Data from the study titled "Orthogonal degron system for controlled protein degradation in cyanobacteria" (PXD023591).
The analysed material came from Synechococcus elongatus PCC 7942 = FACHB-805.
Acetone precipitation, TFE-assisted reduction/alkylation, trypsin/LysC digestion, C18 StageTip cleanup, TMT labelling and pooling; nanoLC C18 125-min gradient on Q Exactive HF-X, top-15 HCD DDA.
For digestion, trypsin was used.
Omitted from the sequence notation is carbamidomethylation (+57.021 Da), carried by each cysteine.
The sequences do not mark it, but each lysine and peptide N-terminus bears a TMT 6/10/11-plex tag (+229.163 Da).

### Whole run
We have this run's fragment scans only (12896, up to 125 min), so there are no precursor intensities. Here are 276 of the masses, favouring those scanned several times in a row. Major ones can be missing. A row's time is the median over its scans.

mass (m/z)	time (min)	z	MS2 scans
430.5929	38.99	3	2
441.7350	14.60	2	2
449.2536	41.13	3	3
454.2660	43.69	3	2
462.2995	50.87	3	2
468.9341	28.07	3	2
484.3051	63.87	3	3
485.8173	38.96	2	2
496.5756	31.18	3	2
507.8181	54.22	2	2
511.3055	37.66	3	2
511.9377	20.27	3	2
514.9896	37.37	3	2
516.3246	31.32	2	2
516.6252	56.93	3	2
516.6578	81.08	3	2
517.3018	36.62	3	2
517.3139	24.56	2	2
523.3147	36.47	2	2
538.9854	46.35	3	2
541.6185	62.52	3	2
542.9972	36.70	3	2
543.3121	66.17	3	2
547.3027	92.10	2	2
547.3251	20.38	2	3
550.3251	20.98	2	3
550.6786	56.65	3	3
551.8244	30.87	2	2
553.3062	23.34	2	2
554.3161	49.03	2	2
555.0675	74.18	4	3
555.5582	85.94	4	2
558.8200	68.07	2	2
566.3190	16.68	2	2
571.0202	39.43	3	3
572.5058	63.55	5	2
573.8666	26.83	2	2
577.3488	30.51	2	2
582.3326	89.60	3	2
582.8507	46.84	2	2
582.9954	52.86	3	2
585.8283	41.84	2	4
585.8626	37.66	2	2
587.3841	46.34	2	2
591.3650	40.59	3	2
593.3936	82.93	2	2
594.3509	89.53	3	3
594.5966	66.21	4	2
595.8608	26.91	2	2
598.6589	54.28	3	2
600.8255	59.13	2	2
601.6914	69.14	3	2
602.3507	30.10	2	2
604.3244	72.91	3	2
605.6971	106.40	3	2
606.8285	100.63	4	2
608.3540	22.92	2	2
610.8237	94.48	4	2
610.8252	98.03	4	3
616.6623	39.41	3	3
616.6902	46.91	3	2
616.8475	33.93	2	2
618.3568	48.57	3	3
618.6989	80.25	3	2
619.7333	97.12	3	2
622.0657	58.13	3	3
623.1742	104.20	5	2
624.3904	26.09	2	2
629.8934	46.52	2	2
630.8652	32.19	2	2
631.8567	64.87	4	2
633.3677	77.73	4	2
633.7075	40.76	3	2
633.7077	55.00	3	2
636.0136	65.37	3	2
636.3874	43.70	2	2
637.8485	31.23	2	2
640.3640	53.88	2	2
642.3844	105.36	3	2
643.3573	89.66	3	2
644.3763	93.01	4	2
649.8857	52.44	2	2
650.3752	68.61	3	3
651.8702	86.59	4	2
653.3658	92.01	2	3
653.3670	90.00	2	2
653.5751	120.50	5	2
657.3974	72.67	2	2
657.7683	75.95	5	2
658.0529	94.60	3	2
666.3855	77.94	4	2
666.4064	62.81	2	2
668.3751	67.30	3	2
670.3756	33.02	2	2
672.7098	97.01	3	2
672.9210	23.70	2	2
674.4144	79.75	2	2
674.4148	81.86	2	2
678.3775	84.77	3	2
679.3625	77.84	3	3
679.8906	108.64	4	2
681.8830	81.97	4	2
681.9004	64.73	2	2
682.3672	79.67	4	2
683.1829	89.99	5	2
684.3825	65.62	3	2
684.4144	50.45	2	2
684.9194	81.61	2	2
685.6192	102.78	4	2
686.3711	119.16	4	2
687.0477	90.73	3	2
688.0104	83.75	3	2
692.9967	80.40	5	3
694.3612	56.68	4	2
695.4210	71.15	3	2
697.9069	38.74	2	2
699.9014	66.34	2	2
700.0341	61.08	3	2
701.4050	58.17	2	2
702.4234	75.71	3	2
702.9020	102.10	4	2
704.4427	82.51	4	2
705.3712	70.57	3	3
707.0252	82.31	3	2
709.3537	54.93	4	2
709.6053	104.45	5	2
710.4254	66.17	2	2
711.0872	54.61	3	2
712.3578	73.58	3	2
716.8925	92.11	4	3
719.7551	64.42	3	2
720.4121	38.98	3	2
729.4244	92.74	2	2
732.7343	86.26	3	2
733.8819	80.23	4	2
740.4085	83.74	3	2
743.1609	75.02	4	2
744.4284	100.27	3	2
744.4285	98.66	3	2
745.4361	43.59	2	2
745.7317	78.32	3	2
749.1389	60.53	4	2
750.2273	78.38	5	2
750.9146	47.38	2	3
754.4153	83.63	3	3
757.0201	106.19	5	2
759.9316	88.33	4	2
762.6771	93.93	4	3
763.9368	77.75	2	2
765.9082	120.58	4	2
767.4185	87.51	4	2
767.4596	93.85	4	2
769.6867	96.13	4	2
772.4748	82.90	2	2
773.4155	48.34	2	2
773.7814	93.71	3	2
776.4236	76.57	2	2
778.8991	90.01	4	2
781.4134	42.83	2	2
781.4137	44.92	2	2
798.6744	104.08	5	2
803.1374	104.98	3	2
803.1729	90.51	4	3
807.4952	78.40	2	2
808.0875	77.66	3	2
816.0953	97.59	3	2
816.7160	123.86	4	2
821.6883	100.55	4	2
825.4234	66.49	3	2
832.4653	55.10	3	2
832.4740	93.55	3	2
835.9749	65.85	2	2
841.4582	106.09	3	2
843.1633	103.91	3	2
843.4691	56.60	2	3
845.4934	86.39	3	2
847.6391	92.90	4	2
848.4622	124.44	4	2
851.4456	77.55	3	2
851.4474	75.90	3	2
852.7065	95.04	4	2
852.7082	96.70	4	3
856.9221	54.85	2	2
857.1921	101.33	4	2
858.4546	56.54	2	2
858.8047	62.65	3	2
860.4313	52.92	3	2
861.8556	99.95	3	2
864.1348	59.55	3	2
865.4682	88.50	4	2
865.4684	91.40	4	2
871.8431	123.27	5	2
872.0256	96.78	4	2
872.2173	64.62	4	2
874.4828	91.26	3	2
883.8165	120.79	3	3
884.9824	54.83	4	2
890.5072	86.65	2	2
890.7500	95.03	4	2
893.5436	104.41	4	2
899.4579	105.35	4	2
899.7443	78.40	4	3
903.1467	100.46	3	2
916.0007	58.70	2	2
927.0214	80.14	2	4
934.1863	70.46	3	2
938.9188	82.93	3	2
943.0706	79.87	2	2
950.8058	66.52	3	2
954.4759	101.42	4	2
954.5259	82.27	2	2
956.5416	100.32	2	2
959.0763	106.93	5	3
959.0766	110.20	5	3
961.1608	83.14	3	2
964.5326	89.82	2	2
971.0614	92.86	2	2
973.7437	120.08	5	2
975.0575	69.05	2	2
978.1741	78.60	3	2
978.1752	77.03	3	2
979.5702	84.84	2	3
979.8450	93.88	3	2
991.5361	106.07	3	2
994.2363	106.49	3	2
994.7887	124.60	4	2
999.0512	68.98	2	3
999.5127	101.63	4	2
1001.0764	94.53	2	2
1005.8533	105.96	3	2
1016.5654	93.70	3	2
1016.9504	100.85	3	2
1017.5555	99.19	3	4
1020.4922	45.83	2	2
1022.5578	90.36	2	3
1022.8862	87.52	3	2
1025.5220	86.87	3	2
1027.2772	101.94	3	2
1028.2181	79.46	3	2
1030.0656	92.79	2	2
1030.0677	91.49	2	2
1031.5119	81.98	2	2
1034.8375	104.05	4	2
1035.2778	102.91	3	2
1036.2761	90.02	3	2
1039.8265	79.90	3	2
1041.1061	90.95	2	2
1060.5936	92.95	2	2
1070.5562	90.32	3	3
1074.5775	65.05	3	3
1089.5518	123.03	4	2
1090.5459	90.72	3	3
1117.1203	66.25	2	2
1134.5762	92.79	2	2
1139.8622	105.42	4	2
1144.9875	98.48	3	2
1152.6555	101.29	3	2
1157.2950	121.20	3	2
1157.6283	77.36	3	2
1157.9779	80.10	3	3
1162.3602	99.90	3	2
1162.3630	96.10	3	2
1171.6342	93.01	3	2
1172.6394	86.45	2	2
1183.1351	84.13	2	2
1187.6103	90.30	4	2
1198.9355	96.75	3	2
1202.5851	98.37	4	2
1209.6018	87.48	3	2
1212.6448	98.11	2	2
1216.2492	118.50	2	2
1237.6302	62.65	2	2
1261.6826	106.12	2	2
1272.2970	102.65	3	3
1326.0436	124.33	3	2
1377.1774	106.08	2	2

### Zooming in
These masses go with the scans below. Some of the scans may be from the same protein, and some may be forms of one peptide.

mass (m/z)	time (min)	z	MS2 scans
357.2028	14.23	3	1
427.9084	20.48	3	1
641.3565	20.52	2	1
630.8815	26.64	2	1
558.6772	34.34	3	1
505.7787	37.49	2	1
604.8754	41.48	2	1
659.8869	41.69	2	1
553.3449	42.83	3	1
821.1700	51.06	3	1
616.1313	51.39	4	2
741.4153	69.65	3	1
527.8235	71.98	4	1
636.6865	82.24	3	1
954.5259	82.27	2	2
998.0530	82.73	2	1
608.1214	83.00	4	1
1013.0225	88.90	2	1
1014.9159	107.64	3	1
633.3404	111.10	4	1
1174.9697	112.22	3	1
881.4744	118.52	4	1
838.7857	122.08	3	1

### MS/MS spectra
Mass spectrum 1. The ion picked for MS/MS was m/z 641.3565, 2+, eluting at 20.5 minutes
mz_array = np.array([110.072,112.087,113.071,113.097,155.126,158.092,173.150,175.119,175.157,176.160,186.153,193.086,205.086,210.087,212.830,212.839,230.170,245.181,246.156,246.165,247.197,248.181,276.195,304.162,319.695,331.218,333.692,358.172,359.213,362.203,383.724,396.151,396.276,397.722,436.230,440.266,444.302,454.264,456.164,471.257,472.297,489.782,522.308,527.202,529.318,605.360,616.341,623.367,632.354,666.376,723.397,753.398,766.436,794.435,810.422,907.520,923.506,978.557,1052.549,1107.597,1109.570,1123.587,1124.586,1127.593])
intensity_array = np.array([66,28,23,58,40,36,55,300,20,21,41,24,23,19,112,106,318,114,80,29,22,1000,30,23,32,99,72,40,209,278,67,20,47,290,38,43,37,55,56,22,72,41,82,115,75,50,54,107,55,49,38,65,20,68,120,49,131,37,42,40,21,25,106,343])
Match: EIGHGALAER (very high, 99%)
Source protein: Polyribonucleotide nucleotidyltransferase (pnp, Q31KE9)
Ions assigned: 175.119 (y1); 304.162 (y2); 616.341 (y6); 753.398 (y7); 810.422 (y8); 923.506 (y9); 359.213 (b1); 472.297 (b2); 529.318 (b3); 666.376 (b4); 723.397 (b5); 362.203 (b5++); 794.435 (b6); 397.722 (b6++); 907.520 (b7); 454.264 (b7++); 978.557 (b8); 489.782 (b8++); 1107.597 (b9); 158.092 (y1-NH3); 358.172 (y3-NH3); 471.257 (y4-NH3); 331.218 (a1); 444.302 (a2); 766.436 (a6); 632.354 (precursor-H2O++); 110.072 (imm. H); 112.087 (imm. R-NH3); 230.170 (tag ion)

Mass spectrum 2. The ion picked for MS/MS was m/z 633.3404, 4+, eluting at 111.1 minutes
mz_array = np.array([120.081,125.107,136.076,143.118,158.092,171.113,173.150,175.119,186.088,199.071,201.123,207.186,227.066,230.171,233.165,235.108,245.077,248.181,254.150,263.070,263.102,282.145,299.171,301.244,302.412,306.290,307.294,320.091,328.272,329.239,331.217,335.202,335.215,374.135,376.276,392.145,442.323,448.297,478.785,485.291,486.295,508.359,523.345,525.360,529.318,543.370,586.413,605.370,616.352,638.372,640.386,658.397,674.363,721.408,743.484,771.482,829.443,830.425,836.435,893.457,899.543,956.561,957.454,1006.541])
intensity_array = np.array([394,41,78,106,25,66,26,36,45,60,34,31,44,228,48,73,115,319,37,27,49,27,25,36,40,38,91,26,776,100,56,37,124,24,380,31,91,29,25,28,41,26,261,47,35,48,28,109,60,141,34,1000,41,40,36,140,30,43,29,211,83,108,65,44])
Match: VLTDIQGIEDFLGDM[+15.9949]DFK (high, 90%)
Source protein: Polyribonucleotide nucleotidyltransferase (pnp, Q31KE9)
Ions assigned: 376.276 (y1); 523.345 (y2); 638.372 (y3); 957.454 (y6); 329.239 (b1); 442.323 (b2); 543.370 (b3); 658.397 (b4); 771.482 (b5); 899.543 (b6); 956.561 (b7); 721.408 (y4-CH4SO); 836.435 (y5-CH4SO); 893.457 (y6-CH4SO); 1006.541 (y7-CH4SO); 525.360 (b3-H2O); 640.386 (b4-H2O); 301.244 (a1); 743.484 (a5); 143.118 (internal GI-CO); 158.092 (internal QG-CO); 171.113 (internal GI); 186.088 (internal QG); 227.066 (internal ED-H2O); 235.108 (internal DF-CO); 245.077 (internal ED); 263.070 (internal DM[+15.9949]); 263.102 (internal DF); 299.171 (internal IQG); 320.091 (internal GDM[+15.9949]); 374.135 (internal EDF-H2O); 392.145 (internal EDF); 120.081 (imm. F); 230.171 (tag ion)

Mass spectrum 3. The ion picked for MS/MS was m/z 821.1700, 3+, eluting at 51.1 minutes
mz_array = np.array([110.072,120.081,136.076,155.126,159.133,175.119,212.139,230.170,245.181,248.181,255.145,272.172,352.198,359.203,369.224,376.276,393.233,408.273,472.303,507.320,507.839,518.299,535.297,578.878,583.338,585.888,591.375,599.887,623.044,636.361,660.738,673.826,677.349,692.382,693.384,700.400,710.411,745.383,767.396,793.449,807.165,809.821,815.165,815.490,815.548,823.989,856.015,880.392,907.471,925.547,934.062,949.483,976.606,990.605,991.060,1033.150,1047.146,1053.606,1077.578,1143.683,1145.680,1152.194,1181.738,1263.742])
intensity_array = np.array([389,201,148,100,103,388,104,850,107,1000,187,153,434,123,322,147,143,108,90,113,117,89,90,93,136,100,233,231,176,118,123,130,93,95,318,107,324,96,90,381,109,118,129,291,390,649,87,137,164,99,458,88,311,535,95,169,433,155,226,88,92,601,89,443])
Match: KLDQVRPISSQVGLLPPR (very high, 99%)
Source protein: Polyribonucleotide nucleotidyltransferase (pnp, Q31KE9)
Ions assigned: 175.119 (y1); 272.172 (y2); 369.224 (y3); 1053.606 (y10); 1263.742 (y12); 823.989 (y15++); 408.273 (b3++); 472.303 (b4++); 599.887 (b6++); 856.015 (b11++); 934.062 (b13++); 990.605 (b14++); 1047.146 (b15++); 255.145 (y2-NH3); 352.198 (y3-NH3); 518.299 (y10-H2O++); 1181.738 (b6-NH3); 591.375 (b6-NH3++); 925.547 (b13-NH3++); 815.165 (precursor-H2O+++); 815.490 (precursor-NH3+++); 230.170 (tag ion)

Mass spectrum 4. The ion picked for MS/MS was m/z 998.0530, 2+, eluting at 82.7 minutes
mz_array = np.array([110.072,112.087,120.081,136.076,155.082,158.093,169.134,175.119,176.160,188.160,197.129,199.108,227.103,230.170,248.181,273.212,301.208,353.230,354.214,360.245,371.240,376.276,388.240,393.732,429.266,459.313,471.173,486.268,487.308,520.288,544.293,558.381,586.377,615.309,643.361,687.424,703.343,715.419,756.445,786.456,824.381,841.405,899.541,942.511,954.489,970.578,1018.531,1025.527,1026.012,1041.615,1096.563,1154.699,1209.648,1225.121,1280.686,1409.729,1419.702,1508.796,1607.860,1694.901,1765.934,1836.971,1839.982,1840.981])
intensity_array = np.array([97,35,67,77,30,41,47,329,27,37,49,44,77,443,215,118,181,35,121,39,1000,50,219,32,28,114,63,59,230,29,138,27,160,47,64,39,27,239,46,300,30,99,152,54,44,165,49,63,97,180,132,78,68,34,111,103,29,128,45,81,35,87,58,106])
Match: ASVVEAIAALPEEDPVR (very high, 99%)
Source protein: Polyribonucleotide nucleotidyltransferase (pnp, Q31KE9)
Ions assigned: 175.119 (y1); 371.240 (y3); 486.268 (y4); 615.309 (y5); 841.405 (y7); 954.489 (y8); 1025.527 (y9); 1096.563 (y10); 1209.648 (y11); 1280.686 (y12); 1409.729 (y13); 1508.796 (y14); 1607.860 (y15); 1694.901 (y16); 301.208 (b1); 388.240 (b2); 487.308 (b3); 586.377 (b4); 715.419 (b5); 786.456 (b6); 899.541 (b7); 970.578 (b8); 1041.615 (b9); 1154.699 (b10); 158.093 (y1-NH3); 353.230 (y3-H2O); 354.214 (y3-NH3); 824.381 (y7-NH3); 273.212 (a1); 360.245 (a2); 459.313 (a3); 558.381 (a4); 687.424 (a5); 169.134 (internal PV-CO); 197.129 (internal PV); 199.108 (internal PE-CO); 227.103 (internal PE); 471.173 (internal PEED); 112.087 (imm. R-NH3); 230.170 (tag ion)

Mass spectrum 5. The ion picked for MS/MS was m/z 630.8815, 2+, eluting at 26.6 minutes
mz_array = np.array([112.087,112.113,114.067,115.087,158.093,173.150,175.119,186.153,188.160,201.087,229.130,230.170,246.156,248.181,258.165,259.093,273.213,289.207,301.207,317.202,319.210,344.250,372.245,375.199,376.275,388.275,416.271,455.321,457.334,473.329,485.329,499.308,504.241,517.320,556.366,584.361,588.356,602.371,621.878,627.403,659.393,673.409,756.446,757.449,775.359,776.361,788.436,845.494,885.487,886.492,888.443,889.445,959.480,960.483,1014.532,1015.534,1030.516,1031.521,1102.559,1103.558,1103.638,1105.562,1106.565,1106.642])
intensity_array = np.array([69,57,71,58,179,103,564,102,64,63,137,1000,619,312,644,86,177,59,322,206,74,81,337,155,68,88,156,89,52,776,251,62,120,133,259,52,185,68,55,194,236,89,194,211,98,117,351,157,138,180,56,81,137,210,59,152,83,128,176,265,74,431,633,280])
Match: SVTAAEPK (very high, 99%)
Source protein: Polyribonucleotide nucleotidyltransferase (pnp, Q31KE9)
Ions assigned: 376.275 (y1); 473.329 (y2); 602.371 (y3); 673.409 (y4); 845.494 (y6); 317.202 (b1); 416.271 (b2); 517.320 (b3); 588.356 (b4); 659.393 (b5); 788.436 (b6); 885.487 (b7); 455.321 (y2-H2O); 584.361 (y3-H2O); 499.308 (b3-H2O); 289.207 (a1); 388.275 (a2); 621.878 (precursor-H2O++); 230.170 (tag ion)
Another precursor seems to contribute: AAIAAEEEAR (2+), giving 175.119 (y1); 246.156 (y2); 372.245 (b2); 375.199 (y3); 485.329 (b3); 504.241 (y4); 556.366 (b4); 627.403 (b5); 756.446 (b6); 775.359 (y7); 888.443 (y8); 959.480 (y9); 1014.532 (b8)

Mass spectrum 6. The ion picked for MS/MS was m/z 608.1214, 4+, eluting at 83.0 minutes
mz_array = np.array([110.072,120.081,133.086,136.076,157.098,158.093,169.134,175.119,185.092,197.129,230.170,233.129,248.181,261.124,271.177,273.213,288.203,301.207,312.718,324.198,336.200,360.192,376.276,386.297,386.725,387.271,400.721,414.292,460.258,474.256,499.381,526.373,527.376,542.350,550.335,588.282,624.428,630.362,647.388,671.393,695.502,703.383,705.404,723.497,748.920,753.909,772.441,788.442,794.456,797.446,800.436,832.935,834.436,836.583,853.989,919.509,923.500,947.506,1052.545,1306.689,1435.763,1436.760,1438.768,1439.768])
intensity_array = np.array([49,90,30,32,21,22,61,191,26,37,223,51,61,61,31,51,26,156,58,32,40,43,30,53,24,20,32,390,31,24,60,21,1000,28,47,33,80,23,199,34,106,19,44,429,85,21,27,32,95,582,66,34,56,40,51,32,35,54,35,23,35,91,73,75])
Match: ALLPVLPSKEEFPYVIR (very high, 99%)
Source protein: Polyribonucleotide nucleotidyltransferase (pnp, Q31KE9)
Ions assigned: 175.119 (y1); 288.203 (y2); 387.271 (y3); 550.335 (y4); 647.388 (y5); 324.198 (y5++); 794.456 (y6); 923.500 (y7); 1052.545 (y8); 705.404 (y9++); 748.920 (y10++); 797.446 (y11++); 853.989 (y12++); 301.207 (b1); 414.292 (b2); 527.376 (b3); 624.428 (b4); 723.497 (b5); 836.583 (b6); 158.093 (y1-NH3); 271.177 (y2-NH3); 630.362 (y5-NH3); 788.442 (y11-H2O++); 273.213 (a1); 386.297 (a2); 499.381 (a3); 695.502 (a5); 157.098 (internal PS-CO); 169.134 (internal PV-CO); 185.092 (internal PS); 197.129 (internal PV); 233.129 (internal PY-CO); 261.124 (internal PY); 360.192 (internal PYV); 542.350 (internal PSK); 671.393 (internal PSKE); 703.383 (internal SKEE); 800.436 (internal PSKEE); 947.506 (internal PSKEEF); 120.081 (imm. F); 136.076 (imm. Y); 230.170 (tag ion)

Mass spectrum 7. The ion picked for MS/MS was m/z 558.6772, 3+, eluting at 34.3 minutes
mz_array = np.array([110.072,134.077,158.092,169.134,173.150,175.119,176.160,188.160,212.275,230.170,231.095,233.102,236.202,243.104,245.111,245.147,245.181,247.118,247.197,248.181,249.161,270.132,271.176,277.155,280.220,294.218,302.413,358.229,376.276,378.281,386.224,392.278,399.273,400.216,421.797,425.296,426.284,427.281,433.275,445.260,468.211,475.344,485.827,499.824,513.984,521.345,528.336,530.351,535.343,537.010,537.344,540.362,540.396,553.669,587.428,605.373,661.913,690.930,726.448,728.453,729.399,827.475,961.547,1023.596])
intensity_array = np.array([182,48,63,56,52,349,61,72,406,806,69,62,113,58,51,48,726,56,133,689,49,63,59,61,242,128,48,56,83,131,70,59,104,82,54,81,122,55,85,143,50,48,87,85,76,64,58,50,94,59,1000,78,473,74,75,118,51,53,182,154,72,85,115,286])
Match: KPVSGAAM[+15.9949]GLIR (high, 90%)
Source protein: Polyribonucleotide nucleotidyltransferase (pnp, Q31KE9)
Ions assigned: 175.119 (y1); 587.428 (b1); 294.218 (b1++); 392.278 (b3++); 499.824 (b6++); 535.343 (b7++); 158.092 (y1-NH3); 271.176 (y2-NH3); 827.475 (y9-CH4SO); 1023.596 (y11-CH4SO); 427.281 (b4-NH3++); 537.344 (precursor-CH4SO+++); 230.170 (tag ion)

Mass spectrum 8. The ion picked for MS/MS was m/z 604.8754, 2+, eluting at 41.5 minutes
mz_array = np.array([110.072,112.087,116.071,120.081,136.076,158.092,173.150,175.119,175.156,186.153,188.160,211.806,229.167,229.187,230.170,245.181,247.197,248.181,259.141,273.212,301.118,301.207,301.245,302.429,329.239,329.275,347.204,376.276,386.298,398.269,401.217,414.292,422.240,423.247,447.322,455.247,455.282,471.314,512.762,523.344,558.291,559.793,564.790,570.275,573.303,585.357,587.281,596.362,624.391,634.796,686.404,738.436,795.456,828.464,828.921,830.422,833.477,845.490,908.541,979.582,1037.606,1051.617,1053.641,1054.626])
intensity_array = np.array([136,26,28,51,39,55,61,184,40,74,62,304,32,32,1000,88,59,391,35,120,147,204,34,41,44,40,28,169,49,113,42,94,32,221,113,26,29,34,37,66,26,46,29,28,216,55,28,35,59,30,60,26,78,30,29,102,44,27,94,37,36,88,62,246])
Match: ALGNTFK (very high, 99%)
Source protein: Polyribonucleotide nucleotidyltransferase (pnp, Q31KE9)
Ions assigned: 376.276 (y1); 523.344 (y2); 624.391 (y3); 738.436 (y4); 795.456 (y5); 908.541 (y6); 301.207 (b1); 414.292 (b2); 471.314 (b3); 585.357 (b4); 686.404 (b5); 833.477 (b6); 273.212 (a1); 386.298 (a2); 596.362 (precursor-NH3++); 120.081 (imm. F); 230.170 (tag ion)

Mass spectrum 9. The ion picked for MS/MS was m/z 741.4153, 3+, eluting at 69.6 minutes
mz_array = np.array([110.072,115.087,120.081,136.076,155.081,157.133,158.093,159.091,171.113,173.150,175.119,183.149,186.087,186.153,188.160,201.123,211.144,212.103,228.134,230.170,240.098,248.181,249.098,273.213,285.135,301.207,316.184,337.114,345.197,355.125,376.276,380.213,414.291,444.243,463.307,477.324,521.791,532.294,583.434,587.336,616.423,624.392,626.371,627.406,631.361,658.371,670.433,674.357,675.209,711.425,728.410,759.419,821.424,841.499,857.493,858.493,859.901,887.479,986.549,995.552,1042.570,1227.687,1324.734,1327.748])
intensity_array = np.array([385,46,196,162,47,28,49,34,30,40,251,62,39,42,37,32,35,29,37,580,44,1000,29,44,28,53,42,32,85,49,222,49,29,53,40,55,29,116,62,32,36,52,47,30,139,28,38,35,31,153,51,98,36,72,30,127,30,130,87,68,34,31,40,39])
Match: ASSGVQQVLQHFSFTK (very high, 99%)
Source protein: Polyribonucleotide nucleotidyltransferase (pnp, Q31KE9)
Ions assigned: 376.276 (y1); 477.324 (y2); 624.392 (y3); 711.425 (y4); 858.493 (y5); 995.552 (y6); 301.207 (b1); 532.294 (b4); 631.361 (b5); 759.419 (b6); 887.479 (b7); 986.549 (b8); 1227.687 (b10); 273.213 (a1); 110.072 (imm. H); 120.081 (imm. F); 230.170 (tag ion)

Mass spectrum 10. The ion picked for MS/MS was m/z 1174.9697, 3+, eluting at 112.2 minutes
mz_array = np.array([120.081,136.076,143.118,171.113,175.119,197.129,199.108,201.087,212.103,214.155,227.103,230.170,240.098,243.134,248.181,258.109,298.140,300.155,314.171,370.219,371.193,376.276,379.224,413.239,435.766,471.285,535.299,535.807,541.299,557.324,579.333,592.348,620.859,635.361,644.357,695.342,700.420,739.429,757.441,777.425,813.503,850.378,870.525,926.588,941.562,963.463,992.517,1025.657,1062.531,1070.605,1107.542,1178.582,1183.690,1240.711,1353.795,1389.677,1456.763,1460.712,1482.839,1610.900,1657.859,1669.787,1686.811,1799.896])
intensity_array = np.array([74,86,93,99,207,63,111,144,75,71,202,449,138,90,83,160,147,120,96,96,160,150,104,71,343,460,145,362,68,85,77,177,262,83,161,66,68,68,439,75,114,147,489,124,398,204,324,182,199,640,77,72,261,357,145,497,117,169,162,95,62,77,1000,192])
Match: AQQSLLAELGIEQILPEAPNADNTLENFVR (high, 90%)
Source protein: Polyribonucleotide nucleotidyltransferase (pnp, Q31KE9)
Ions assigned: 175.119 (y1); 535.299 (y4); 777.425 (y6); 992.517 (y8); 1107.542 (y9); 1178.582 (y10); 1389.677 (y12); 695.342 (y12++); 1460.712 (y13); 1686.811 (y15); 1799.896 (y16); 557.324 (b3); 644.357 (b4); 757.441 (b5); 870.525 (b6); 941.562 (b7); 1070.605 (b8); 1183.690 (b9); 1240.711 (b10); 1353.795 (b11); 1482.839 (b12); 1610.900 (b13); 1669.787 (y15-NH3); 739.429 (b5-H2O); 143.118 (internal LG-CO); 171.113 (internal LG); 199.108 (internal PE-CO); 201.087 (internal AE); 212.103 (internal PN); 227.103 (internal PE); 240.098 (internal EQ-H2O); 243.134 (internal EL); 258.109 (internal EQ); 298.140 (internal PEA); 300.155 (internal ELG); 314.171 (internal LAE); 371.193 (internal IEQ); 413.239 (internal ELGI); 120.081 (imm. F); 230.170 (tag ion)

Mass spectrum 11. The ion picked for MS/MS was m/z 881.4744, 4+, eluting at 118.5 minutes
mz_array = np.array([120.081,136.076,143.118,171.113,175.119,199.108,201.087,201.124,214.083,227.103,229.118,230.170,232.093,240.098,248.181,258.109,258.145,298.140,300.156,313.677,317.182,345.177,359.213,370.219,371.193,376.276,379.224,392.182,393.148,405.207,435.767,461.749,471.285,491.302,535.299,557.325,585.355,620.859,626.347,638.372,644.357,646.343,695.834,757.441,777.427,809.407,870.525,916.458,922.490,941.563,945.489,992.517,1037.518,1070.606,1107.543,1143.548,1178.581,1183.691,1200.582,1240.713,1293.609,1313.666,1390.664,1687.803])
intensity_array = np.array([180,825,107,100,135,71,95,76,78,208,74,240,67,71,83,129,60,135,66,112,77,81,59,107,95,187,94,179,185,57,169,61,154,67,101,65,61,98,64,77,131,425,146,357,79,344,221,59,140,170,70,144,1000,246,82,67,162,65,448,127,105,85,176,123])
The same neutral mass as scan 10, in a different charge state, but 6 min later. The peaks in common include scan 10's b9, b10, y1, y4, y6, y8, y9 and y10.
Match: AQQSLLAELGIEQILPEAPNADNTLENFVR (high, 90%)
Source protein: Polyribonucleotide nucleotidyltransferase (pnp, Q31KE9)
Ions assigned: 175.119 (y1); 535.299 (y4); 777.427 (y6); 992.517 (y8); 1107.543 (y9); 1178.581 (y10); 557.325 (b3); 644.357 (b4); 757.441 (b5); 870.525 (b6); 941.563 (b7); 1070.606 (b8); 1183.691 (b9); 1240.713 (b10); 626.347 (b4-H2O); 298.140 (internal PEA); 300.156 (internal ELG); 371.193 (internal IEQ); 120.081 (imm. F); 230.170 (tag ion)

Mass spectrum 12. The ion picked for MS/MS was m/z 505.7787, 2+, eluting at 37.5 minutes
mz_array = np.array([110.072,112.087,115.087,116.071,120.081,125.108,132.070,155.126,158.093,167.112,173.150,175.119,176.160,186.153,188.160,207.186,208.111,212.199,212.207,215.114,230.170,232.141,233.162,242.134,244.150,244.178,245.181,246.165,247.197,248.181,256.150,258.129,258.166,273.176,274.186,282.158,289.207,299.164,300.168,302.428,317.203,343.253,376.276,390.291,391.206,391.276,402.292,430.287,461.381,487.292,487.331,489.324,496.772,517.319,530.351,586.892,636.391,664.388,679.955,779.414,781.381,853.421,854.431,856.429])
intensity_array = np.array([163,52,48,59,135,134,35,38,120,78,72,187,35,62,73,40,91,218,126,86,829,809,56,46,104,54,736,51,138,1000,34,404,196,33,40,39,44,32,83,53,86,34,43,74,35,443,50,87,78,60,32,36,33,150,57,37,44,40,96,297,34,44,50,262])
Match: SLSFDGR (very high, 99%)
Source protein: Polyribonucleotide nucleotidyltransferase (pnp, Q31KE9)
Ions assigned: 175.119 (y1); 232.141 (y2); 317.203 (b1); 430.287 (b2); 517.319 (b3); 664.388 (b4); 779.414 (b5); 158.093 (y1-NH3); 215.114 (y2-NH3); 289.207 (a1); 402.292 (a2); 489.324 (a3); 636.391 (a4); 496.772 (precursor-H2O++); 112.087 (imm. R-NH3); 120.081 (imm. F); 230.170 (tag ion)

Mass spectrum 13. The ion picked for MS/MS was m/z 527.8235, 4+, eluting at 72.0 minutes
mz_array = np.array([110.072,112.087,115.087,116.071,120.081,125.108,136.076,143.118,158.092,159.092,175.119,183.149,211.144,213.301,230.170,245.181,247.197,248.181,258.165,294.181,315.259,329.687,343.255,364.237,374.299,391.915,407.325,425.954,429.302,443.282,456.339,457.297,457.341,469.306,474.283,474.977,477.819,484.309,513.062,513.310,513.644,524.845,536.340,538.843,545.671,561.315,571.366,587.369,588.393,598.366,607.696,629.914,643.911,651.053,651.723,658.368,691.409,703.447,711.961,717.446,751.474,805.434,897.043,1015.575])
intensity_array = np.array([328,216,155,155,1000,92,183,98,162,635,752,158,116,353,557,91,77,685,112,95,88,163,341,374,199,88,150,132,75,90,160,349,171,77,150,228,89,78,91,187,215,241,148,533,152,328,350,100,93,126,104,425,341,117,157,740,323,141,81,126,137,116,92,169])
Match: LIDRPLRPLFPSWLR (very high, 99%)
Source protein: Polyribonucleotide nucleotidyltransferase (pnp, Q31KE9)
Ions assigned: 175.119 (y1); 474.283 (y3); 561.315 (y4); 658.368 (y5); 329.687 (y5++); 805.434 (y6); 1015.575 (y8); 691.409 (y11++); 513.310 (y12+++); 343.255 (b1); 456.339 (b2); 571.366 (b3); 364.237 (b4++); 469.306 (b6++); 484.309 (b10+++); 545.671 (b12+++); 607.696 (b13+++); 158.092 (y1-NH3); 538.843 (b7-NH3++); 587.369 (b8-NH3++); 643.911 (b9-NH3++); 717.446 (b10-NH3++); 315.259 (a1); 183.149 (internal PL-CO); 211.144 (internal PL); 112.087 (imm. R-NH3); 120.081 (imm. F); 159.092 (imm. W); 230.170 (tag ion); 513.644 (y12+++ M+1)

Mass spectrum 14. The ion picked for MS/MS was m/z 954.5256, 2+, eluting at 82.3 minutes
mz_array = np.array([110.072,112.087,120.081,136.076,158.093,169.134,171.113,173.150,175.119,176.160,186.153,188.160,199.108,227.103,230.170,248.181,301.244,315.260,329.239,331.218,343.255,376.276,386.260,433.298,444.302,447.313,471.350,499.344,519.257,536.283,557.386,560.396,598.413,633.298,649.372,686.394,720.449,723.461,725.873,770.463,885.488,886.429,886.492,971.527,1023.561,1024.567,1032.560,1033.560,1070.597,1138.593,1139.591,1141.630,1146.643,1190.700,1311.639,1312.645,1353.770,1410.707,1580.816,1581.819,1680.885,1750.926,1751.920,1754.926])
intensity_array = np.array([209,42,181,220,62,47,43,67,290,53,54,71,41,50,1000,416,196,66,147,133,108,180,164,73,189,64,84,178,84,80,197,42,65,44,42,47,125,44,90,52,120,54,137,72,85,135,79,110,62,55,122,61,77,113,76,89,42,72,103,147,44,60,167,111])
Match: VGLVGDDFIINPTYR (very high, 99%)
Source protein: Polyribonucleotide nucleotidyltransferase (pnp, Q31KE9)
Ions assigned: 175.119 (y1); 536.283 (y4); 1023.561 (y8); 1138.593 (y9); 329.239 (b1); 386.260 (b2); 499.344 (b3); 598.413 (b4); 770.463 (b6); 885.488 (b7); 1032.560 (b8); 158.093 (y1-NH3); 519.257 (y4-NH3); 633.298 (y5-NH3); 301.244 (a1); 471.350 (a3); 112.087 (imm. R-NH3); 120.081 (imm. F); 136.076 (imm. Y); 230.170 (tag ion)

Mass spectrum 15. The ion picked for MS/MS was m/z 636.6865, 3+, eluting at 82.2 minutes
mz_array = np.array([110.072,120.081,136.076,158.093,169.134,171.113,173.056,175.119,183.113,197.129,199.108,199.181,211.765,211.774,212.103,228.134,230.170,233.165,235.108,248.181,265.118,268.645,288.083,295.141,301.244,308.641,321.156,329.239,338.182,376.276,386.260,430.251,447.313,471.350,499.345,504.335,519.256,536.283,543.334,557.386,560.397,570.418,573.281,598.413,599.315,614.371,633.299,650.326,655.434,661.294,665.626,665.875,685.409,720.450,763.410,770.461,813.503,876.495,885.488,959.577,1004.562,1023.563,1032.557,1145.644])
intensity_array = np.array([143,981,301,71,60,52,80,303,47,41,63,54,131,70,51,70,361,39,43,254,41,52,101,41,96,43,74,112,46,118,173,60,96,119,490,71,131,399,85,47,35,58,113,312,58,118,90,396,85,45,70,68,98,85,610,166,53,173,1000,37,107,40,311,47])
The same neutral mass as scan 14, in a different charge state and at about the same time. Recurring here: scan 14's b3, b4, b6, b7, b8, y1, y4 and y8.
Match: VGLVGDDFIINPTYR (very high, 99%)
Source protein: Polyribonucleotide nucleotidyltransferase (pnp, Q31KE9)
Ions assigned: 175.119 (y1); 338.182 (y2); 536.283 (y4); 268.645 (y4++); 650.326 (y5); 763.410 (y6); 876.495 (y7); 1023.563 (y8); 329.239 (b1); 386.260 (b2); 499.345 (b3); 598.413 (b4); 655.434 (b5); 770.461 (b6); 885.488 (b7); 1032.557 (b8); 1145.644 (b9); 158.093 (y1-NH3); 321.156 (y2-NH3); 519.256 (y4-NH3); 633.299 (y5-NH3); 301.244 (a1); 471.350 (a3); 570.418 (a4); 1004.562 (a8); 171.113 (internal GL); 173.056 (internal GD); 199.108 (internal PT); 212.103 (internal NP); 228.134 (internal IN); 265.118 (internal TY); 288.083 (internal GDD); 120.081 (imm. F); 136.076 (imm. Y); 230.170 (tag ion)

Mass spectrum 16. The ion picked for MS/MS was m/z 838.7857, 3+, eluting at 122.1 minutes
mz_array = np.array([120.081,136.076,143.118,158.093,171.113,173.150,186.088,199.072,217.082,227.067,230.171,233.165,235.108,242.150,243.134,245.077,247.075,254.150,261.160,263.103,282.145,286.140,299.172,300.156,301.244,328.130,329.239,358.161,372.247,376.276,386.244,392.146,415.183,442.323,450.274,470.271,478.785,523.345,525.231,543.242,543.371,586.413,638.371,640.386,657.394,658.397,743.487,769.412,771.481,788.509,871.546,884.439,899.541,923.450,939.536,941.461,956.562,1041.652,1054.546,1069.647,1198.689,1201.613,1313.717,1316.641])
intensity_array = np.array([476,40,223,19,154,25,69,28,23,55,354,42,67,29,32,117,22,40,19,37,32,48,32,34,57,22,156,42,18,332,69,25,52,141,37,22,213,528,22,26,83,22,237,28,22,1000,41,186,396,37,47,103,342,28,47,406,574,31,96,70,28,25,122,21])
Against scan 2, this peptide measures about 16.00 Da lighter. Recurring here: scan 2's b3, b4, b5, b6, b7, y1, y2 and y3. Moved by the same mass: scan 2's y6 to 941.461.
Match: VLTDIQGIEDFLGDMDFK (high, 90%)
Source protein: Polyribonucleotide nucleotidyltransferase (pnp, Q31KE9)
Ions assigned: 376.276 (y1); 523.345 (y2); 638.371 (y3); 769.412 (y4); 884.439 (y5); 941.461 (y6); 1054.546 (y7); 1201.613 (y8); 1316.641 (y9); 329.239 (b1); 442.323 (b2); 543.371 (b3); 658.397 (b4); 771.481 (b5); 899.541 (b6); 956.562 (b7); 1069.647 (b8); 1198.689 (b9); 1313.717 (b10); 923.450 (y6-H2O); 640.386 (b4-H2O); 939.536 (b7-NH3); 301.244 (a1); 743.487 (a5); 871.546 (a6); 1041.652 (a8); 143.118 (internal GI-CO); 158.093 (internal QG-CO); 171.113 (internal GI); 186.088 (internal QG); 199.072 (internal TD-H2O); 217.082 (internal TD); 227.067 (internal ED-H2O); 233.165 (internal FL-CO); 235.108 (internal DF-CO); 242.150 (internal IQ); 243.134 (internal IE); 245.077 (internal ED); 247.075 (internal DM); 261.160 (internal FL); 263.103 (internal DF); 282.145 (internal GIE-H2O); 286.140 (internal LGD); 299.172 (internal IQG); 300.156 (internal GIE); 358.161 (internal IED); 392.146 (internal EDF); 415.183 (internal GIED); 120.081 (imm. F); 230.171 (tag ion)

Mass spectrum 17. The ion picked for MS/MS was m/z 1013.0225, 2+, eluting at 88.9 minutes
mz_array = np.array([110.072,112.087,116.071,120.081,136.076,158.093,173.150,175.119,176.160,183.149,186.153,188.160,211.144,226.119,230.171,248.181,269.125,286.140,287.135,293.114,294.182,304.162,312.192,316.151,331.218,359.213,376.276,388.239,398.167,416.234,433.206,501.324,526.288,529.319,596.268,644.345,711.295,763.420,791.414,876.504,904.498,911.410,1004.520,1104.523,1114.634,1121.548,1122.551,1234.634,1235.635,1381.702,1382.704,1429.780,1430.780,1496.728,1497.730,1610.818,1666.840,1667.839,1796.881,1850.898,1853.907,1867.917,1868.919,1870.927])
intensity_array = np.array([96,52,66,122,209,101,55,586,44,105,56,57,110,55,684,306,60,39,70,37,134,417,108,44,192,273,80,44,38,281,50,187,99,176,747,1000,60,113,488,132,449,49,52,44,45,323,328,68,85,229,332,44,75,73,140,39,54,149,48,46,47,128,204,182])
Match: EGIDFLPLTVDYEER (very high, 99%)
Source protein: Polyribonucleotide nucleotidyltransferase (pnp, Q31KE9)
Ions assigned: 175.119 (y1); 304.162 (y2); 433.206 (y3); 596.268 (y4); 711.295 (y5); 911.410 (y7); 1121.548 (y9); 1234.634 (y10); 1381.702 (y11); 1496.728 (y12); 1666.840 (y14); 359.213 (b1); 416.234 (b2); 529.319 (b3); 644.345 (b4); 791.414 (b5); 904.498 (b6); 1114.634 (b8); 1429.780 (b11); 158.093 (y1-NH3); 287.135 (y2-NH3); 1104.523 (y9-NH3); 331.218 (a1); 388.239 (a2); 501.324 (a3); 763.420 (a5); 876.504 (a6); 183.149 (internal LP-CO); 211.144 (internal LP); 286.140 (internal GID); 293.114 (internal YE); 294.182 (internal PLT-H2O); 312.192 (internal PLT); 316.151 (internal TVD); 526.288 (internal PLTVD); 112.087 (imm. R-NH3); 120.081 (imm. F); 136.076 (imm. Y); 230.171 (tag ion); 1122.551 (y9 M+1); 1235.635 (y10 M+1); 1382.704 (y11 M+1); 1430.780 (b11 M+1)

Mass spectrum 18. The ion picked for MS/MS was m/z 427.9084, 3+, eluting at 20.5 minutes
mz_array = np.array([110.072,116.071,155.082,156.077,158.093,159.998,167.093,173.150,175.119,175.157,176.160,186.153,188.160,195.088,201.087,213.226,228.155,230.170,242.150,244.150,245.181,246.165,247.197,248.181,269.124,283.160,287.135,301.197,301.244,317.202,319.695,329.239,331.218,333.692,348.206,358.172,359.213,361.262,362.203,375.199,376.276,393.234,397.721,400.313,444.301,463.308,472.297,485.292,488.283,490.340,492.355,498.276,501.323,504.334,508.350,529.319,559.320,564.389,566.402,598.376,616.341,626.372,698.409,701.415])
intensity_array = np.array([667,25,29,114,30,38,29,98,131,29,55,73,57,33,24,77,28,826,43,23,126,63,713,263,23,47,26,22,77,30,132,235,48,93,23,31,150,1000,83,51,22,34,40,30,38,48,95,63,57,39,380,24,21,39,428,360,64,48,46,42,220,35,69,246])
The same neutral mass as scan 1, at another charge and at about the same time. Recurring here: scan 1's b1, b2, b3, b5++, b6++, y1 and y6.
Match: EIGHGALAER (very high, 99%)
Source protein: Polyribonucleotide nucleotidyltransferase (pnp, Q31KE9)
Ions assigned: 175.119 (y1); 375.199 (y3); 488.283 (y4); 559.320 (y5); 616.341 (y6); 359.213 (b1); 472.297 (b2); 529.319 (b3); 333.692 (b4++); 362.203 (b5++); 397.721 (b6++); 158.093 (y1-NH3); 287.135 (y2-NH3); 358.172 (y3-NH3); 331.218 (a1); 444.301 (a2); 501.323 (a3); 242.150 (internal GAL); 110.072 (imm. H); 230.170 (tag ion)

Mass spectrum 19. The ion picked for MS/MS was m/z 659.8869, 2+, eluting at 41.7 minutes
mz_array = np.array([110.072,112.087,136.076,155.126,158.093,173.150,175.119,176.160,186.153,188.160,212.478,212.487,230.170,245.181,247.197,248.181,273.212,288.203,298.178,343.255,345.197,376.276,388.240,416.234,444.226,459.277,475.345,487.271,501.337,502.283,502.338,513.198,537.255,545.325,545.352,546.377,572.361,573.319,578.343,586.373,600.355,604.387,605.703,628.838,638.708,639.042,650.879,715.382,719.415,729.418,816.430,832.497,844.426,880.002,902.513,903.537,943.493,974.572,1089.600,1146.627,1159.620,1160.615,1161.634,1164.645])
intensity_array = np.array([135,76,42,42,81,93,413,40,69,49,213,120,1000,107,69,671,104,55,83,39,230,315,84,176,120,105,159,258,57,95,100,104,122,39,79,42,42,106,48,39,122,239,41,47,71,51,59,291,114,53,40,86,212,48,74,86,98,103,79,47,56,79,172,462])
Match: DAALDEVK (very high, 99%)
Source protein: Polyribonucleotide nucleotidyltransferase (pnp, Q31KE9)
Ions assigned: 376.276 (y1); 475.345 (y2); 604.387 (y3); 719.415 (y4); 832.497 (y5); 903.537 (y6); 974.572 (y7); 345.197 (b1); 416.234 (b2); 487.271 (b3); 600.355 (b4); 715.382 (b5); 844.426 (b6); 943.493 (b7); 586.373 (y3-H2O); 388.240 (a2); 459.277 (a3); 572.361 (a4); 816.430 (a6); 650.879 (precursor-H2O++); 230.170 (tag ion)

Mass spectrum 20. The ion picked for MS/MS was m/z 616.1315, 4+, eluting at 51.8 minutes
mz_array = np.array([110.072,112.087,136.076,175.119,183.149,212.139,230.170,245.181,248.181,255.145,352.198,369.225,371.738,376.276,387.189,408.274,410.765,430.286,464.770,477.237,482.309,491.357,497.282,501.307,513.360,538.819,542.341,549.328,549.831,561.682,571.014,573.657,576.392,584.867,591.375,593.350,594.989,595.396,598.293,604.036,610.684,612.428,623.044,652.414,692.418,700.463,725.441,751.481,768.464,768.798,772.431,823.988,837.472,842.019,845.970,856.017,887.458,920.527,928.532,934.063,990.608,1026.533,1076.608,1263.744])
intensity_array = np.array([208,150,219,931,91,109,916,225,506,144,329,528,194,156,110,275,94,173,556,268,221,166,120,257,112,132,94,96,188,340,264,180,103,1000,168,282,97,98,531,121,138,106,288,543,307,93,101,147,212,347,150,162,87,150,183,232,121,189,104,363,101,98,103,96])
The same neutral mass as scan 3, in a different charge state. Shared peaks include that scan's b3++, b11++, b13++, b14++, y1, y3, y12 and y15++.
Match: KLDQVRPISSQVGLLPPR (high, 90%)
Source protein: Polyribonucleotide nucleotidyltransferase (pnp, Q31KE9)
Ions assigned: 175.119 (y1); 369.225 (y3); 482.309 (y4); 595.396 (y5); 652.414 (y6); 751.481 (y7); 1263.744 (y12); 823.988 (y15++); 408.274 (b3++); 856.017 (b11++); 571.014 (b11+++); 604.036 (b12+++); 934.063 (b13++); 623.044 (b13+++); 990.608 (b14++); 255.145 (y2-NH3); 352.198 (y3-NH3); 591.375 (b6-NH3++); 112.087 (imm. R-NH3); 230.170 (tag ion)

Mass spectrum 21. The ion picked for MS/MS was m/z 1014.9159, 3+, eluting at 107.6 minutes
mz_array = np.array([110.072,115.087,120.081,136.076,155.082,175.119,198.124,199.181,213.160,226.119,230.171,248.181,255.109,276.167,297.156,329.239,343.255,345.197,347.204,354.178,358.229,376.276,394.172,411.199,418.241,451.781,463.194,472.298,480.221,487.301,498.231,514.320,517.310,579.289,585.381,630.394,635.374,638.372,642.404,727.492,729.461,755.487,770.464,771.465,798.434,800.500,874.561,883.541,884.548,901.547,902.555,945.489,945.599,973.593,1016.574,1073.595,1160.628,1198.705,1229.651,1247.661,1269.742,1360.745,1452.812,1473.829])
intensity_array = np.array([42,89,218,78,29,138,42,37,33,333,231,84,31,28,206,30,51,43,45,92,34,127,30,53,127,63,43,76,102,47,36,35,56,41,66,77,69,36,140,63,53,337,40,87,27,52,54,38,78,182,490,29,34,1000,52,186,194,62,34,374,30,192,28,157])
Match: LELGLFAPQAGGSVLISSGDTAVLVAATR (high, 90%)
Source protein: Polyribonucleotide nucleotidyltransferase (pnp, Q31KE9)
Ions assigned: 175.119 (y1); 276.167 (y2); 347.204 (y3); 418.241 (y4); 517.310 (y5); 630.394 (y6); 729.461 (y7); 800.500 (y8); 901.547 (y9); 1016.574 (y10); 1073.595 (y11); 1160.628 (y12); 1247.661 (y13); 1360.745 (y14); 1473.829 (y15); 343.255 (b1); 472.298 (b2); 585.381 (b3); 642.404 (b4); 755.487 (b5); 902.555 (b6); 973.593 (b7); 1198.705 (b9); 1269.742 (b10); 883.541 (y9-H2O); 884.548 (b6-H2O); 1452.812 (b13-H2O); 727.492 (a5); 874.561 (a6); 945.599 (a7); 198.124 (internal PQ-CO); 213.160 (internal VL); 226.119 (internal PQ); 297.156 (internal APQ); 354.178 (internal PQAG); 411.199 (internal PQAGG); 498.231 (internal PQAGGS); 120.081 (imm. F); 230.171 (tag ion)

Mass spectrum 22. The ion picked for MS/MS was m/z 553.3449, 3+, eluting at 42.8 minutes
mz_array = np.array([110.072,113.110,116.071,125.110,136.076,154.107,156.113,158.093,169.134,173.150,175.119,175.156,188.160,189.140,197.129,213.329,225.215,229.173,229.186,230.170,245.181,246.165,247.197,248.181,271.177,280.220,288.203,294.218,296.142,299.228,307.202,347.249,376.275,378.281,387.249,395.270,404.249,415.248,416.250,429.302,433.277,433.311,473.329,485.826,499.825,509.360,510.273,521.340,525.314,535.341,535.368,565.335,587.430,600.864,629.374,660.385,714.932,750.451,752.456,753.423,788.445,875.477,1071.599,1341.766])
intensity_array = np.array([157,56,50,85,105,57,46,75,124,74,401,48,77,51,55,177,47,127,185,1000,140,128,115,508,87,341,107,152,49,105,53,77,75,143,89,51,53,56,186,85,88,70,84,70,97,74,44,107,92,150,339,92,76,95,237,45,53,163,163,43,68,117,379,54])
Compared with scan 7, this peptide measures about 16.00 Da lighter. The peaks in common include that scan's b1, b1++, b6++, b7++ and y1.
Match: KPVSGAAMGLIR (very high, 99%)
Source protein: Polyribonucleotide nucleotidyltransferase (pnp, Q31KE9)
Ions assigned: 175.119 (y1); 288.203 (y2); 660.385 (y6); 788.445 (y8); 875.477 (y9); 1071.599 (y11); 587.430 (b1); 294.218 (b1++); 499.825 (b6++); 535.341 (b7++); 600.864 (b8++); 629.374 (b9++); 158.093 (y1-NH3); 271.177 (y2-NH3); 230.170 (tag ion)

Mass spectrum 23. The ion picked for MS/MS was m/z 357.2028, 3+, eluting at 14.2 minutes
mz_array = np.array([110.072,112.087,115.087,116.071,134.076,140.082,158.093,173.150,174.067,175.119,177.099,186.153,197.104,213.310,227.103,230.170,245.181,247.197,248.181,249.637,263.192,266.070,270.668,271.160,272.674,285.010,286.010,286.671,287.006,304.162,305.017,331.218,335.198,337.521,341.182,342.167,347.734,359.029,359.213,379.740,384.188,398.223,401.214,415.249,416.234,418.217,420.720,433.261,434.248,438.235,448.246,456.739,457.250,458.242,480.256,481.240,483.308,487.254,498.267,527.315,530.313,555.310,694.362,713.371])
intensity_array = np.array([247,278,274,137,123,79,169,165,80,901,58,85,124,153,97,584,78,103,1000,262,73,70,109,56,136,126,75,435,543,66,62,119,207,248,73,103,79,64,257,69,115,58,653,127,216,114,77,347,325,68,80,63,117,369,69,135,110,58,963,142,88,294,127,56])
Match: EGRPPER (very high, 99%)
Source protein: Polyribonucleotide nucleotidyltransferase (pnp, Q31KE9)
Ions assigned: 175.119 (y1); 304.162 (y2); 401.214 (y3); 498.267 (y4); 249.637 (y4++); 359.213 (b1); 416.234 (b2); 286.671 (b3++); 335.198 (b4++); 448.246 (b6++); 158.093 (y1-NH3); 384.188 (y3-NH3); 480.256 (y4-H2O); 481.240 (y4-NH3); 694.362 (y6-NH3); 398.223 (b2-H2O); 555.310 (b3-NH3); 331.218 (a1); 227.103 (internal PE); 112.087 (imm. R-NH3); 230.170 (tag ion)

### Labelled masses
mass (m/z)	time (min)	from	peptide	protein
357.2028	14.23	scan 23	EGRPPER	pnp
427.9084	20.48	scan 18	EIGHGALAER	pnp
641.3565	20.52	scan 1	EIGHGALAER	pnp
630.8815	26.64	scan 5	SVTAAEPK	pnp
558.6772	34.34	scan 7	KPVSGAAM[+15.9949]GLIR	pnp
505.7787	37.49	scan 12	SLSFDGR	pnp
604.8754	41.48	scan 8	ALGNTFK	pnp
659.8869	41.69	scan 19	DAALDEVK	pnp
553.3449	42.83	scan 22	KPVSGAAMGLIR	pnp
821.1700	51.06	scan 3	KLDQVRPISSQVGLLPPR	pnp
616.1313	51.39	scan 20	KLDQVRPISSQVGLLPPR	pnp
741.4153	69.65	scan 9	ASSGVQQVLQHFSFTK	pnp
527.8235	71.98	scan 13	LIDRPLRPLFPSWLR	pnp
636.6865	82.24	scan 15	VGLVGDDFIINPTYR	pnp
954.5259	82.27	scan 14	VGLVGDDFIINPTYR	pnp
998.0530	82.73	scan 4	ASVVEAIAALPEEDPVR	pnp
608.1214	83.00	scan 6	ALLPVLPSKEEFPYVIR	pnp
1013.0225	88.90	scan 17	EGIDFLPLTVDYEER	pnp
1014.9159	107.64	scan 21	LELGLFAPQAGGSVLISSGDTAVLVAATR	pnp
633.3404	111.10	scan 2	VLTDIQGIEDFLGDM[+15.9949]DFK	pnp
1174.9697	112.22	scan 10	AQQSLLAELGIEQILPEAPNADNTLENFVR	pnp
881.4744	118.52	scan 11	AQQSLLAELGIEQILPEAPNADNTLENFVR	pnp
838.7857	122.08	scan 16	VLTDIQGIEDFLGDMDFK	pnp

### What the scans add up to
- Scans 1, 2, 3, 4, 5, 6, 7, 8, 9, 10, 11, 12, 13, 14, 15, 16, 17, 18, 19, 20, 21, 22 and 23: 17 peptides of Polyribonucleotide nucleotidyltransferase (pnp, Q31KE9). These scans cover residues 7-13, 17-45, 50-64, 79-85, 92-106, 152-166, 216-245, 248-263, 267-306, 328-345, 409-435, 468-479 and 486-503 of its 716 residues.